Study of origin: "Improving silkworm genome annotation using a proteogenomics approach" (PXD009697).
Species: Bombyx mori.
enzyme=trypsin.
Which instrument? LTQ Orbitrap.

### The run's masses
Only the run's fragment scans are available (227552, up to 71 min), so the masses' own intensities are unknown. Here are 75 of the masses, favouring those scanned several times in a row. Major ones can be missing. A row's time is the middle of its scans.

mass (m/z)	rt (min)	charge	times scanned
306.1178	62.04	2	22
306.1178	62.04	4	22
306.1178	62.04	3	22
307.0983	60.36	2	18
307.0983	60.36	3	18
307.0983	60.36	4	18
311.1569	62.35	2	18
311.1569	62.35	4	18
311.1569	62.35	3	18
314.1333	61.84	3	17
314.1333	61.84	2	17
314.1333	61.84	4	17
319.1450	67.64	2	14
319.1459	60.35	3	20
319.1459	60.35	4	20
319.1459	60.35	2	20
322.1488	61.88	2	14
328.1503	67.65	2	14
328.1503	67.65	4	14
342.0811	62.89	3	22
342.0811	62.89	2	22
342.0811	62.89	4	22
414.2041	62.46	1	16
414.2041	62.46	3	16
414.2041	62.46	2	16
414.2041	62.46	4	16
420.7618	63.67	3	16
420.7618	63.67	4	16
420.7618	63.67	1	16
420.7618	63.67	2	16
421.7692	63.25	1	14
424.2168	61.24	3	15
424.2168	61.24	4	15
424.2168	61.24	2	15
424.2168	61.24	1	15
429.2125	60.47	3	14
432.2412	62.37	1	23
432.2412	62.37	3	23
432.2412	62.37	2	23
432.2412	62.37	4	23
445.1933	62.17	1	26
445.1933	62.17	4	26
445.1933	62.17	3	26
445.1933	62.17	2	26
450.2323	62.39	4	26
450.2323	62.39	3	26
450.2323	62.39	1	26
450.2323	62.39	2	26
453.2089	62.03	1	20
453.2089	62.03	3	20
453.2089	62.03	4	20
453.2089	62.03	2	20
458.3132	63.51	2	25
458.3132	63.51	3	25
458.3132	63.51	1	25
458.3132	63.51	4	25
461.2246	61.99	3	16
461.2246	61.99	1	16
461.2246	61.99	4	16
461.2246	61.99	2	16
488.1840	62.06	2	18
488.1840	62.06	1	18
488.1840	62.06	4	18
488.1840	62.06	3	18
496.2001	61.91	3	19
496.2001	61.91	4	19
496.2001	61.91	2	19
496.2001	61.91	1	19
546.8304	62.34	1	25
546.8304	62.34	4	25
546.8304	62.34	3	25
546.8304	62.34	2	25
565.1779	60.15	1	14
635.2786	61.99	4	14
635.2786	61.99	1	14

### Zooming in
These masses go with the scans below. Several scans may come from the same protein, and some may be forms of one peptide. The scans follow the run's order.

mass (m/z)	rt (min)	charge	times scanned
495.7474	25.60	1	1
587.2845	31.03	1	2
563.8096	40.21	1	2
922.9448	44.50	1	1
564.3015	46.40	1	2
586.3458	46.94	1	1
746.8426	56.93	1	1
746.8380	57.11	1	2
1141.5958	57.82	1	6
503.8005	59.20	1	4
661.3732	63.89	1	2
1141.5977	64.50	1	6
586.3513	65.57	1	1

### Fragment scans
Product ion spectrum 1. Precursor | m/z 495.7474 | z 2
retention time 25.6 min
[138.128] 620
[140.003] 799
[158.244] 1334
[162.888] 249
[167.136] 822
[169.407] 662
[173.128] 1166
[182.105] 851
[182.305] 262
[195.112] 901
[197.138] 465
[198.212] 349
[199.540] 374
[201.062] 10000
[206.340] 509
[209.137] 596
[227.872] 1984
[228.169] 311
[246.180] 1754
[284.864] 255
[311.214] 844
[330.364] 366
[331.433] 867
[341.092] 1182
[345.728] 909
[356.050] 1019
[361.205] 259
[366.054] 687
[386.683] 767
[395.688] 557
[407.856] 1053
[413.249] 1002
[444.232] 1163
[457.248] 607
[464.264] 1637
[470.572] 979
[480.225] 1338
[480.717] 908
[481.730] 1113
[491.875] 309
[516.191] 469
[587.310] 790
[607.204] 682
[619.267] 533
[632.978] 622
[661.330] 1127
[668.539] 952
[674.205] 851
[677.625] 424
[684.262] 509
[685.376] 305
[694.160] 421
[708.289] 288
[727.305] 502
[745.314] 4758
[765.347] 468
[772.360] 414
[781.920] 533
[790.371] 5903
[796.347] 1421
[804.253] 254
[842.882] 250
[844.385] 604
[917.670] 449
Proposed peptide: TVEYHDVK
Est. probability: 95%
Protein: Uncharacterized protein (A0A8R2AR03)
Fragment matches: {"246.180": "y2 +VK", "361.205": "y3 +D", "661.330": "y5 +YH", "790.371": "y6 +E", "395.688": "y6^2+", "745.314": "b6", "844.385": "b7 +V", "228.169": "y2-H2O", "772.360": "y6-H2O", "386.683": "y6-H2O^2+", "727.305": "b6-H2O", "173.128": "a2"}

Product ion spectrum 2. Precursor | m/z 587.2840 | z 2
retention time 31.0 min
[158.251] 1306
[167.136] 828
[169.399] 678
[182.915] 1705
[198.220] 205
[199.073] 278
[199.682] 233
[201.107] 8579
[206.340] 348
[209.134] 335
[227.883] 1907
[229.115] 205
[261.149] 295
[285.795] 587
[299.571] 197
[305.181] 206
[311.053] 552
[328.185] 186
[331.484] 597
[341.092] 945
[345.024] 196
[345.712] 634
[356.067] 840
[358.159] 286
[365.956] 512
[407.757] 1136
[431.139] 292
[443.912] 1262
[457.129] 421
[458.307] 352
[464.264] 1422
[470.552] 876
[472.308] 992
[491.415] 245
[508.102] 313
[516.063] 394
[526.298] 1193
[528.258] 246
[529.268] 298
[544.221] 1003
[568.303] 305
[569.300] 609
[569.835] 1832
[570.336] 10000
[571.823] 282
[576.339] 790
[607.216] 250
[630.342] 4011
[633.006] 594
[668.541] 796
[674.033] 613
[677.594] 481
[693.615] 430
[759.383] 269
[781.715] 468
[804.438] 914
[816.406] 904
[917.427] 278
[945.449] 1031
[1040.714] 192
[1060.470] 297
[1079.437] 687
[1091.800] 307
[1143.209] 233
Proposed peptide: IDQ[Deamidated]GQ[Deamidated]PIDTGK
Est. probability: 75%
Protein: Rab1 protein (rabB, O16143), if the peptide is right
Fragment matches: {"305.181": "y3 +TGK", "630.342": "y6 +PID", "759.383": "y7 +Q[Deamidated]", "816.406": "y8 +G", "945.449": "y9 +Q[Deamidated]", "1060.470": "y10 +D", "229.115": "b2 +ID", "358.159": "b3 +Q[Deamidated]", "544.221": "b5 +GQ[Deamidated]"}

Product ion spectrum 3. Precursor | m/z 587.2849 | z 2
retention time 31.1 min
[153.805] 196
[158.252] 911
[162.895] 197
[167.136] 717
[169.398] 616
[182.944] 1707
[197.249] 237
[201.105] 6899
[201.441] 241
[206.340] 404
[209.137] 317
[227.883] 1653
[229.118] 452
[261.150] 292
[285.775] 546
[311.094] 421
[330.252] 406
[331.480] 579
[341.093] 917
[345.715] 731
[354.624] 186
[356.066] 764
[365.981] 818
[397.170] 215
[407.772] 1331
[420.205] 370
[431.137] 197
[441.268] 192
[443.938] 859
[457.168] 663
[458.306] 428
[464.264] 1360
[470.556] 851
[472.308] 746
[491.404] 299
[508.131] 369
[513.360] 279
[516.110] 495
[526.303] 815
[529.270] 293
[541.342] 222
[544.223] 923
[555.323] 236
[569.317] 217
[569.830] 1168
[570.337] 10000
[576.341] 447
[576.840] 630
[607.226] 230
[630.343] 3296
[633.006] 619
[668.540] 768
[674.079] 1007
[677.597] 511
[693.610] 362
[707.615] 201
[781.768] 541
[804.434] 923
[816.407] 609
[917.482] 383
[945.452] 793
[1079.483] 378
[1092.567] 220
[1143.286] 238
Proposed peptide: IDQ[Deamidated]GQ[Deamidated]PIDTGK
Est. probability: 40%
Protein: Rab1 protein (rabB, O16143), if the peptide is right
Fragment matches: {"420.205": "y4", "630.343": "y6 +PI", "816.407": "y8 +GQ[Deamidated]", "945.452": "y9 +Q[Deamidated]", "229.118": "b2 +ID", "544.223": "b5 +Q[Deamidated]GQ[Deamidated]", "397.170": "b4-H2O"}

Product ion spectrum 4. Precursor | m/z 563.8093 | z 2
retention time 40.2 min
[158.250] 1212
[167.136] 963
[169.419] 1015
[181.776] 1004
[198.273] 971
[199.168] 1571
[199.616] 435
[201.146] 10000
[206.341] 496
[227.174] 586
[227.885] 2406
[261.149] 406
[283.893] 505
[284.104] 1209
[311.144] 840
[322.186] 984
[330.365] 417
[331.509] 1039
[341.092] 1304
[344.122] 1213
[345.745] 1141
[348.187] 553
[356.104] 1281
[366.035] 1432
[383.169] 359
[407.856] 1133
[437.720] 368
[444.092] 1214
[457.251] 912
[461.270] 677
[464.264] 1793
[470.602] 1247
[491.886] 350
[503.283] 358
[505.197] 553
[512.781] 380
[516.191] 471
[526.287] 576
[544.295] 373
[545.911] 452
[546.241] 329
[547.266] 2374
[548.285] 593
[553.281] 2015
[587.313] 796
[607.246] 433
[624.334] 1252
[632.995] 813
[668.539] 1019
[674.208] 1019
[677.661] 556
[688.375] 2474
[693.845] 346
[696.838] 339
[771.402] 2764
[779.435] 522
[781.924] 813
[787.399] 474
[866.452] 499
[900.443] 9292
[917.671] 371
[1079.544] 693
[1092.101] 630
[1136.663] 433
Proposed peptide: IIEFYINSK
Est. probability: 99%
Protein: Uncharacterized protein (A0A8R2AR03)
Fragment matches: {"348.187": "y3 +NSK", "461.270": "y4 +I", "624.334": "y5 +Y", "771.402": "y6 +F", "900.443": "y7 +E", "227.174": "b2 +II", "503.283": "b4 +EF", "779.435": "b6 +YI"}

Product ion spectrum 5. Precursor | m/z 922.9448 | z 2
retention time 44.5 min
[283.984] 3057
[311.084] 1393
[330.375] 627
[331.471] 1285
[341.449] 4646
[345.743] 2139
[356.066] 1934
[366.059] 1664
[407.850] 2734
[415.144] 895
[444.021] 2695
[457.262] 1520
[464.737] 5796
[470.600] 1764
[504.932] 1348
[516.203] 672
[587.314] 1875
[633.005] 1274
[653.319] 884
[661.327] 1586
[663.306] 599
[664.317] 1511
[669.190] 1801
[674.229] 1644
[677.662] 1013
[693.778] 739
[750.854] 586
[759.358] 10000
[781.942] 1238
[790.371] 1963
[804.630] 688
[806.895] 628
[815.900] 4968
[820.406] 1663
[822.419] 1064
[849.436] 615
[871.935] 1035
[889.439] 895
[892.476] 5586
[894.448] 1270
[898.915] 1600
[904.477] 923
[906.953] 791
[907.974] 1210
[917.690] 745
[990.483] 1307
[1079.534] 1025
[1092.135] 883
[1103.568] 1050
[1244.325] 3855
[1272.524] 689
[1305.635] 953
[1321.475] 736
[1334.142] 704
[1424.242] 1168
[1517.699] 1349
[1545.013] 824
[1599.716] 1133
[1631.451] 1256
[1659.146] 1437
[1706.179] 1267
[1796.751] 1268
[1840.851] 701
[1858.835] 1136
Compared with scan 1, the neutral mass is about 854.39 Da heavier. Recurring here: that scan's y5 and y6. Moved by the same mass: that scan's b6 to 1599.716 (b14 here).
Proposed peptide: VDIPN[Deamidated]SN[Deamidated]LTVEYHDVK
Est. probability: 98%
Protein: Uncharacterized protein (A0A8R2AR03)
Fragment matches: {"661.327": "y5", "790.371": "y6 +E", "889.439": "y7 +V", "990.483": "y8 +T", "1103.568": "y9 +L", "1305.635": "y11 +SN[Deamidated]", "653.319": "y11^2+", "1517.699": "y13 +PN[Deamidated]", "759.358": "y13^2+", "815.900": "y14^2+ +I", "1599.716": "b14", "806.895": "y14-H2O^2+", "415.144": "internal PN[Deamidated]SN[Deamidated]"}

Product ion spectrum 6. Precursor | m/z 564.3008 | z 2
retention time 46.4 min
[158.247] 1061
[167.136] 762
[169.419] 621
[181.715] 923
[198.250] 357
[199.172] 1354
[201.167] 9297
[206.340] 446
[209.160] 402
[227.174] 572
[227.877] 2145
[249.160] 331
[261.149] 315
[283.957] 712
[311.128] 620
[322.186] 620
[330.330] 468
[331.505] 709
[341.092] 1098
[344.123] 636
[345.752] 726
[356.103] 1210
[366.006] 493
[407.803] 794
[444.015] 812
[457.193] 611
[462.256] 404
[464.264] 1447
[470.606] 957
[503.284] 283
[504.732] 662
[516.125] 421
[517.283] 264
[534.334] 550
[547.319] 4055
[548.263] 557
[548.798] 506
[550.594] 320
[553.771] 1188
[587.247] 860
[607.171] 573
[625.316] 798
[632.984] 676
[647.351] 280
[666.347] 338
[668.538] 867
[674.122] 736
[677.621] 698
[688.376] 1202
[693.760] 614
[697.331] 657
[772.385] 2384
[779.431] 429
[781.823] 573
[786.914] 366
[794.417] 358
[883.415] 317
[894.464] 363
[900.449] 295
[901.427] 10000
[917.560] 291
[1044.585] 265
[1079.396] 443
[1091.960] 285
Relative to scan 4, this peptide measures about 0.98 Da heavier. Shared peaks include scan 4's b2, b4 and b6. Moved by the same mass: scan 4's y4 to 462.256, y5 to 625.316, y6 to 772.385, y7 to 901.427.
Proposed peptide: IIEFYIN[Deamidated]SK
Est. probability: 95%
Protein: Uncharacterized protein (A0A8R2AR03)
Fragment matches: {"462.256": "y4", "625.316": "y5 +Y", "772.385": "y6 +F", "901.427": "y7 +E", "227.174": "b2 +II", "503.284": "b4 +EF", "666.347": "b5 +Y", "779.431": "b6 +I", "894.464": "b7 +N[Deamidated]", "883.415": "y7-H2O"}

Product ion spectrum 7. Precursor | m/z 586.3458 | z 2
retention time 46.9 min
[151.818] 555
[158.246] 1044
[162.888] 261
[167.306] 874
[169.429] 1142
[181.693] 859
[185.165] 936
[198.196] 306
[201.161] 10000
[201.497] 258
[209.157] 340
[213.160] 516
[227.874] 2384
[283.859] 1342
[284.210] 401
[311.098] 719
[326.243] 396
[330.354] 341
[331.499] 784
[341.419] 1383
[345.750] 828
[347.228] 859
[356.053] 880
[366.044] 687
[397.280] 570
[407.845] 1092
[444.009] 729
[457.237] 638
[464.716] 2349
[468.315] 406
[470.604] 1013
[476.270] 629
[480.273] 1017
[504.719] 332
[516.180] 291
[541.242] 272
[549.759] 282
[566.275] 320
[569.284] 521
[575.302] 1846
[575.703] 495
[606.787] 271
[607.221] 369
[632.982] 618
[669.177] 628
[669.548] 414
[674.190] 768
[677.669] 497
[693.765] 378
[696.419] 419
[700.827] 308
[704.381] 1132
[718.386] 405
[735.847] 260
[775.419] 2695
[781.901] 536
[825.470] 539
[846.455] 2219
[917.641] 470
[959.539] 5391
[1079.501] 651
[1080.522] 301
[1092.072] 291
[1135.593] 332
Proposed peptide: LVLAAEVQ[Deamidated]SLK
Est. probability: 99%
Protein: Uncharacterized protein (A0A8R2AR03)
Fragment matches: {"347.228": "y3 +SLK", "476.270": "y4 +Q[Deamidated]", "704.381": "y6 +EV", "775.419": "y7 +A", "846.455": "y8 +A", "959.539": "y9 +L", "480.273": "y9^2+", "213.160": "b2 +LV", "326.243": "b3 +L", "397.280": "b4 +A", "468.315": "b5 +A", "825.470": "b8 +EVQ[Deamidated]", "185.165": "a2"}

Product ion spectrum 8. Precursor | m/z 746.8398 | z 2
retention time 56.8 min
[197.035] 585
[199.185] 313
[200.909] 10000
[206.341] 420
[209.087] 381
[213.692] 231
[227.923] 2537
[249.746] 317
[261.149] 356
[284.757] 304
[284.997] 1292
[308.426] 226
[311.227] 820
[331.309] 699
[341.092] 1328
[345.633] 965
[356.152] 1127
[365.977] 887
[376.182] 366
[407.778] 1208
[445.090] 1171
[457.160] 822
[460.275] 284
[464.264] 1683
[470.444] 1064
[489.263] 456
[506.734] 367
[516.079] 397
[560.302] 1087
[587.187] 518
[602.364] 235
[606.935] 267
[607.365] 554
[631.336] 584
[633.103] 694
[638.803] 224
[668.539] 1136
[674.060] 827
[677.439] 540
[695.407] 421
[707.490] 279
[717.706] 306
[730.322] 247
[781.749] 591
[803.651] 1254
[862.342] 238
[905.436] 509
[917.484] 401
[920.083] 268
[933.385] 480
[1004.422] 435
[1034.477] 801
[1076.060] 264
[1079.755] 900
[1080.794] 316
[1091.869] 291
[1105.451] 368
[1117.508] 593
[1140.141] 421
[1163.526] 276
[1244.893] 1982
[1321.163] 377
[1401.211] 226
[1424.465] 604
Proposed peptide: N[+0.9840]TLEEC[+58.0055]LAALDGGK
Est. probability: 80%
Protein: cystathionine gamma-lyase (692801, Q2F6B7), if the peptide is right
Fragment matches: {"376.182": "y4", "489.263": "y5 +L", "560.302": "y6 +A", "631.336": "y7 +A", "905.436": "y9 +C[+58.0055]L", "1034.477": "y10 +E", "1163.526": "y11 +E", "638.803": "y12^2+ +L", "862.342": "b7", "933.385": "b8 +A", "1004.422": "b9 +A", "1117.508": "b10 +L"}

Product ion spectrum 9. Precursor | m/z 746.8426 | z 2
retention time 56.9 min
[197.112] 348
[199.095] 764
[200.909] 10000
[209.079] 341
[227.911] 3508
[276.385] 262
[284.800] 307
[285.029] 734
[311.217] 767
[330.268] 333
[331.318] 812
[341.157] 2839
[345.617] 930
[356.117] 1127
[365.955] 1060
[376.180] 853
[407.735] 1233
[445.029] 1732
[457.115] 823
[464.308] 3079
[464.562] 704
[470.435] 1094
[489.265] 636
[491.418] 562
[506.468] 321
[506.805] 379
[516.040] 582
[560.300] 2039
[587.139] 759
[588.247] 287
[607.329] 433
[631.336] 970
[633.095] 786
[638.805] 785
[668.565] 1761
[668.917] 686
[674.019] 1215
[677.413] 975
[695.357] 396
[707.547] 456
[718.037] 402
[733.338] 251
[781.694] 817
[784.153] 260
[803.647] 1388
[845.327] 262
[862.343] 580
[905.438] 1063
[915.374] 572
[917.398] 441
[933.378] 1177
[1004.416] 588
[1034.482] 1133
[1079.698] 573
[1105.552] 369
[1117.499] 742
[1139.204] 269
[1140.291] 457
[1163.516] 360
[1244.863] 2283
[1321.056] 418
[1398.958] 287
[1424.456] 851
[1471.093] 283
Proposed peptide: N[+0.9840]TLEEC[+58.0055]LAALDGGK
Est. probability: 80%
Protein: cystathionine gamma-lyase (692801, Q2F6B7), if the peptide is right
Fragment matches: {"376.180": "y4", "489.265": "y5 +L", "560.300": "y6 +A", "631.336": "y7 +A", "905.438": "y9 +C[+58.0055]L", "1034.482": "y10 +E", "1163.516": "y11 +E", "638.805": "y12^2+ +L", "588.247": "b5", "862.343": "b7 +C[+58.0055]L", "933.378": "b8 +A", "1004.416": "b9 +A", "1117.499": "b10 +L", "915.374": "b8-H2O"}

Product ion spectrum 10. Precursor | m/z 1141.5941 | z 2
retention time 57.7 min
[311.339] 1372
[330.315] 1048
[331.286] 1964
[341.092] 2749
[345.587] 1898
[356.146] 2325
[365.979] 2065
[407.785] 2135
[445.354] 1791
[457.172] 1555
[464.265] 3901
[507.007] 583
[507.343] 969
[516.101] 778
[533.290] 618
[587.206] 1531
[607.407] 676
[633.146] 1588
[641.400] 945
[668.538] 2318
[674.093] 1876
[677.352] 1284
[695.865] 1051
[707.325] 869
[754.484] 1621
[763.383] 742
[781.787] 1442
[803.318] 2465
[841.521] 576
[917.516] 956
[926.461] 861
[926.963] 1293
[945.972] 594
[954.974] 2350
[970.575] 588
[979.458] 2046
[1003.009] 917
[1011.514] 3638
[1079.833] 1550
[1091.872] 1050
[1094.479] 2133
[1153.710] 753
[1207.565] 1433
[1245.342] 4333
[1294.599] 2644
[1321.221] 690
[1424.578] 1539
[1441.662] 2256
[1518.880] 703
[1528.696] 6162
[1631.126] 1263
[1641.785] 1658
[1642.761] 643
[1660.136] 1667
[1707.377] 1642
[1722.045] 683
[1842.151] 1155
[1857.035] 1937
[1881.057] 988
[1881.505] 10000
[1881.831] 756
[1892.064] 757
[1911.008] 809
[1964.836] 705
Proposed peptide: FILGPLLSFSLDSETQ[Deamidated]SQ[Deamidated]LGK
Est. probability: 95%
Protein: Uncharacterized protein (A0A8R2AR03)
Fragment matches: {"533.290": "y5", "763.383": "y7 +TQ[Deamidated]", "979.458": "y9 +SE", "1094.479": "y10 +D", "1207.565": "y11 +L", "1294.599": "y12 +S", "1441.662": "y13 +F", "1528.696": "y14 +S", "1641.785": "y15 +L", "926.461": "y17^2+ +PL", "954.974": "y18^2+ +G", "1011.514": "y19^2+ +L", "641.400": "b6", "754.484": "b7 +L", "841.521": "b8 +S", "945.972": "y18-H2O^2+", "1003.009": "y19-NH3^2+", "970.575": "b9-H2O", "926.963": "y17^2+ M+1"}

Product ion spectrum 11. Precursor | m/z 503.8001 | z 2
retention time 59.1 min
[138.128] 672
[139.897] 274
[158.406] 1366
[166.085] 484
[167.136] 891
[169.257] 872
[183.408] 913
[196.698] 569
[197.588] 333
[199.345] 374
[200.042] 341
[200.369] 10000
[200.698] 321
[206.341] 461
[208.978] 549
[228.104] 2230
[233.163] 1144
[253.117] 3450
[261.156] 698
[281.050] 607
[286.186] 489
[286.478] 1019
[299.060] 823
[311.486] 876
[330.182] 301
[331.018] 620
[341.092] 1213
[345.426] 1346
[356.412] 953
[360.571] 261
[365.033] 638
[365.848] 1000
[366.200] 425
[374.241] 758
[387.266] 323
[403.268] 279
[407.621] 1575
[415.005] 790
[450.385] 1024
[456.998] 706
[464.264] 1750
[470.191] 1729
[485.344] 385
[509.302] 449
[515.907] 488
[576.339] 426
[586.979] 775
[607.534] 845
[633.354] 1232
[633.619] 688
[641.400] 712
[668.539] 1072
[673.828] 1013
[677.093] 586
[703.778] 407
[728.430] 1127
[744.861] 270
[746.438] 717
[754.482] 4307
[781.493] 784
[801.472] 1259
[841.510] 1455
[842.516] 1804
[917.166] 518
Against scan 10, this peptide measures about 1275.59 Da lighter. Recurring here: scan 10's b6, b7 and b8. Moved by the same mass: that scan's y15 to 366.200 (y3 here).
Proposed peptide: FILGPLLSF
Est. probability: 99%
Protein: Uncharacterized protein (A0A8R2AR03)
Fragment matches: {"166.085": "y1 +F", "253.117": "y2 +S", "366.200": "y3 +L", "576.339": "y5 +PL", "633.354": "y6 +G", "746.438": "y7 +L", "261.156": "b2 +FI", "374.241": "b3 +L", "641.400": "b6 +GPL", "754.482": "b7 +L", "841.510": "b8 +S", "728.430": "y7-H2O", "233.163": "a2"}

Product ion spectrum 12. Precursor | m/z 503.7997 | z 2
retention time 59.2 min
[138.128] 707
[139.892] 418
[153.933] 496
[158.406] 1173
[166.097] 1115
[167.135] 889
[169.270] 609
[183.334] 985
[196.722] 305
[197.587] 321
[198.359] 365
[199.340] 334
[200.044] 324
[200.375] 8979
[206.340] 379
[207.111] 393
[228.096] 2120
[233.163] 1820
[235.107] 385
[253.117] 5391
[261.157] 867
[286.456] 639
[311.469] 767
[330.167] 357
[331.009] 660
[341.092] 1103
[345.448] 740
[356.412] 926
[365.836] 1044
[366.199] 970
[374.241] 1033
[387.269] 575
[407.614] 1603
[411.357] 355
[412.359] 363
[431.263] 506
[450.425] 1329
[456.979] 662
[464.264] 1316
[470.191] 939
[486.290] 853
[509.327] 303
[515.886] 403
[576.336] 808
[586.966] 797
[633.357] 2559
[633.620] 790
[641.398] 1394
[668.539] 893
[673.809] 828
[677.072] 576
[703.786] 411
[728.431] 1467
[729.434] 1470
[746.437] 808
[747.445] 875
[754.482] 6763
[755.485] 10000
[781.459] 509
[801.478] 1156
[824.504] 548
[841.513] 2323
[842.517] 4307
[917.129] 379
The same precursor as scan 11 and at about the same time. Shared peaks include that scan's b6, b7, b8, y2, y3, y5, y6 and y7.
Proposed peptide: FILGPLLSF
Est. probability: 99%
Protein: Uncharacterized protein (A0A8R2AR03)
Fragment matches: {"253.117": "y2 +SF", "366.199": "y3 +L", "576.336": "y5 +PL", "633.357": "y6 +G", "746.437": "y7 +L", "261.157": "b2 +FI", "374.241": "b3 +L", "431.263": "b4 +G", "641.398": "b6 +PL", "754.482": "b7 +L", "841.513": "b8 +S", "235.107": "y2-H2O", "728.431": "y7-H2O", "233.163": "a2"}

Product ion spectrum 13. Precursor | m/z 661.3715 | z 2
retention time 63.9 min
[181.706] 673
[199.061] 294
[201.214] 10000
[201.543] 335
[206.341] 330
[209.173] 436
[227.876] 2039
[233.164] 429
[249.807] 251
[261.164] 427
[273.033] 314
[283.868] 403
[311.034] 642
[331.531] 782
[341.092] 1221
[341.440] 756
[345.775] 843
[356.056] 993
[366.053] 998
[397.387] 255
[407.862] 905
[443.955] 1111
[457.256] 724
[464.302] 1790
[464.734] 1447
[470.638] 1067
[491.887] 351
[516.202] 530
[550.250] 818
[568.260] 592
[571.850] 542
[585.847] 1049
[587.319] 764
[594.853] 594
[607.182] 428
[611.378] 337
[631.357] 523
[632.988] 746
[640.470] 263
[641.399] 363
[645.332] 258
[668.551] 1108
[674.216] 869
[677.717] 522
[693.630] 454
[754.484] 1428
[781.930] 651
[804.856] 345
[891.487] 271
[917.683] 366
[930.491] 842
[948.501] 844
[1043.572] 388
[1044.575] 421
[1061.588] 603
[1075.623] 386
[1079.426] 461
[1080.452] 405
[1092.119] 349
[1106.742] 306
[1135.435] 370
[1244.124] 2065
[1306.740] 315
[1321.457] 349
Relative to scan 11, the neutral mass is about 315.14 Da heavier. Recurring here: that scan's b6 and b7. Moved by the same mass: scan 11's y2 to 568.260 (y5 here), y5 to 891.487 (y8 here), y6 to 948.501 (y9 here), y7 to 1061.588 (y10 here).
Proposed peptide: FILGPLLSFSLD
Est. probability: 90%
Protein: Uncharacterized protein (A0A8R2AR03)
Fragment matches: {"568.260": "y5", "891.487": "y8 +PLL", "948.501": "y9 +G", "1061.588": "y10 +L", "261.164": "b2 +FI", "641.399": "b6", "754.484": "b7 +L", "1075.623": "b10 +SFS", "550.250": "y5-H2O", "930.491": "y9-H2O", "1043.572": "y10-H2O", "233.164": "a2", "1044.575": "y10-H2O M+1"}

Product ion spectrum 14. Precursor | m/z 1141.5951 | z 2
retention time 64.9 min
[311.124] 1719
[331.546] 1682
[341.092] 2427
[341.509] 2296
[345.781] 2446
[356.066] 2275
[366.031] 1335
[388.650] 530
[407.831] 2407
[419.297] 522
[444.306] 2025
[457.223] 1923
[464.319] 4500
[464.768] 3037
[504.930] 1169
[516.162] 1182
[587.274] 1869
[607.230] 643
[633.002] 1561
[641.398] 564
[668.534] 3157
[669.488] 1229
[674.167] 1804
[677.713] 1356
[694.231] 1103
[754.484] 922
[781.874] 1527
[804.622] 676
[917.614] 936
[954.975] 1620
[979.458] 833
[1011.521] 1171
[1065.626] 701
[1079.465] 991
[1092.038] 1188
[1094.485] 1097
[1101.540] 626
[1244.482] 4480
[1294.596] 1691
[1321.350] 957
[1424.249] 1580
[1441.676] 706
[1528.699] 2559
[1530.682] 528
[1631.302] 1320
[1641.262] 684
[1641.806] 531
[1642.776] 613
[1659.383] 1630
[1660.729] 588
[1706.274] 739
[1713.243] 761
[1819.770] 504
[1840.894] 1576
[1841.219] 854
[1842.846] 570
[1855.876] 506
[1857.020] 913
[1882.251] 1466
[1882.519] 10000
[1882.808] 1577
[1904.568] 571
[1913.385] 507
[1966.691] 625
Same precursor as scan 10, but 7 min later. The peaks in common include that scan's y9, y10, y12, y13, y14, y15, y18^2+ and y19^2+.
Proposed peptide: FILGPLLSFSLDSETQ[Deamidated]SQ[Deamidated]LGK
Est. probability: 80%
Protein: Uncharacterized protein (A0A8R2AR03), if the peptide is right
Fragment matches: {"979.458": "y9", "1094.485": "y10 +D", "1294.596": "y12 +SL", "1441.676": "y13 +F", "1528.699": "y14 +S", "1641.806": "y15 +L", "954.975": "y18^2+ +GPL", "1011.521": "y19^2+ +L", "641.398": "b6", "754.484": "b7 +L"}

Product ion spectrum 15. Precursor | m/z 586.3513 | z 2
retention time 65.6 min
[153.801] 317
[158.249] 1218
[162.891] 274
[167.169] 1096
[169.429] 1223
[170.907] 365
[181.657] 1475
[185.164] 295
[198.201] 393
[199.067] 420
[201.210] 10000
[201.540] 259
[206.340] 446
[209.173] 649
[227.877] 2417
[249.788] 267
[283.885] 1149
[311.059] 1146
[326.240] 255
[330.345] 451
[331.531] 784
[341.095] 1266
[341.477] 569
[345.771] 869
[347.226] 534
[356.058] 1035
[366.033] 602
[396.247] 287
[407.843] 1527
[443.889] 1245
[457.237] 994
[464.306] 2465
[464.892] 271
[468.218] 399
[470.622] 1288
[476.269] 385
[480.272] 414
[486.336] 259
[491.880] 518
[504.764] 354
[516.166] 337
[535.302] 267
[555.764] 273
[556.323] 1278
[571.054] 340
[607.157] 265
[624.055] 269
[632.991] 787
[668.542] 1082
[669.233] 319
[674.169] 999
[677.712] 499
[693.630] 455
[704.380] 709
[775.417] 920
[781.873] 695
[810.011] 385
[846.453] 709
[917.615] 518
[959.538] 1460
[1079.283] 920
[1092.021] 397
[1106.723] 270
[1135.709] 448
Same precursor as scan 7, but 19 min later. The peaks in common include that scan's b3, y3, y4, y6, y7, y8, y9 and y9^2+.
Proposed peptide: LVLAAEVQ[Deamidated]SLK
Est. probability: 80%
Protein: Uncharacterized protein (A0A8R2AR03), if the peptide is right
Fragment matches: {"347.226": "y3 +SLK", "476.269": "y4 +Q[Deamidated]", "704.380": "y6 +EV", "775.417": "y7 +A", "846.453": "y8 +A", "959.538": "y9 +L", "480.272": "y9^2+", "326.240": "b3 +LVL", "185.164": "a2"}

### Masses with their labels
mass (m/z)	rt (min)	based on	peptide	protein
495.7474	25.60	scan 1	TVEYHDVK	Uncharacterized protein (A0A8R2AR03)
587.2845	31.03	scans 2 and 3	IDQ[Deamidated]GQ[Deamidated]PIDTGK (uncertain)	rabB, if the peptide is right
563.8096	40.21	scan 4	IIEFYINSK	Uncharacterized protein (A0A8R2AR03)
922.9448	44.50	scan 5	VDIPN[Deamidated]SN[Deamidated]LTVEYHDVK	Uncharacterized protein (A0A8R2AR03)
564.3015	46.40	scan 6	IIEFYIN[Deamidated]SK	Uncharacterized protein (A0A8R2AR03)
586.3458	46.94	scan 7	LVLAAEVQ[Deamidated]SLK	Uncharacterized protein (A0A8R2AR03)
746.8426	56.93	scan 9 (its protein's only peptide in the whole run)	N[+0.9840]TLEEC[+58.0055]LAALDGGK (uncertain)	cystathionine gamma-lyase (Q2F6B7), if the peptide is right (rests on one peptide)
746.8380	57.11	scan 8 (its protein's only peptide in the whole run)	N[+0.9840]TLEEC[+58.0055]LAALDGGK (uncertain)	cystathionine gamma-lyase (Q2F6B7), if the peptide is right (rests on one peptide)
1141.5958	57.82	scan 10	FILGPLLSFSLDSETQ[Deamidated]SQ[Deamidated]LGK	Uncharacterized protein (A0A8R2AR03)
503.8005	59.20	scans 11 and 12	FILGPLLSF	Uncharacterized protein (A0A8R2AR03)
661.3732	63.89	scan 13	FILGPLLSFSLD	Uncharacterized protein (A0A8R2AR03)
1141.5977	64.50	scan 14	FILGPLLSFSLDSETQ[Deamidated]SQ[Deamidated]LGK (uncertain)	Uncharacterized protein (A0A8R2AR03), if the peptide is right
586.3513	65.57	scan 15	LVLAAEVQ[Deamidated]SLK (uncertain)	Uncharacterized protein (A0A8R2AR03), if the peptide is right

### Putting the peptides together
- Scans 1, 4, 5, 6, 7, 10, 11, 12 and 13: 7 peptides of Uncharacterized protein (A0A8R2AR03). These scans cover residues 74-89, 98-106, 110-120 and 181-201 of its 239 residues. Scans 14 and 15 may belong here too.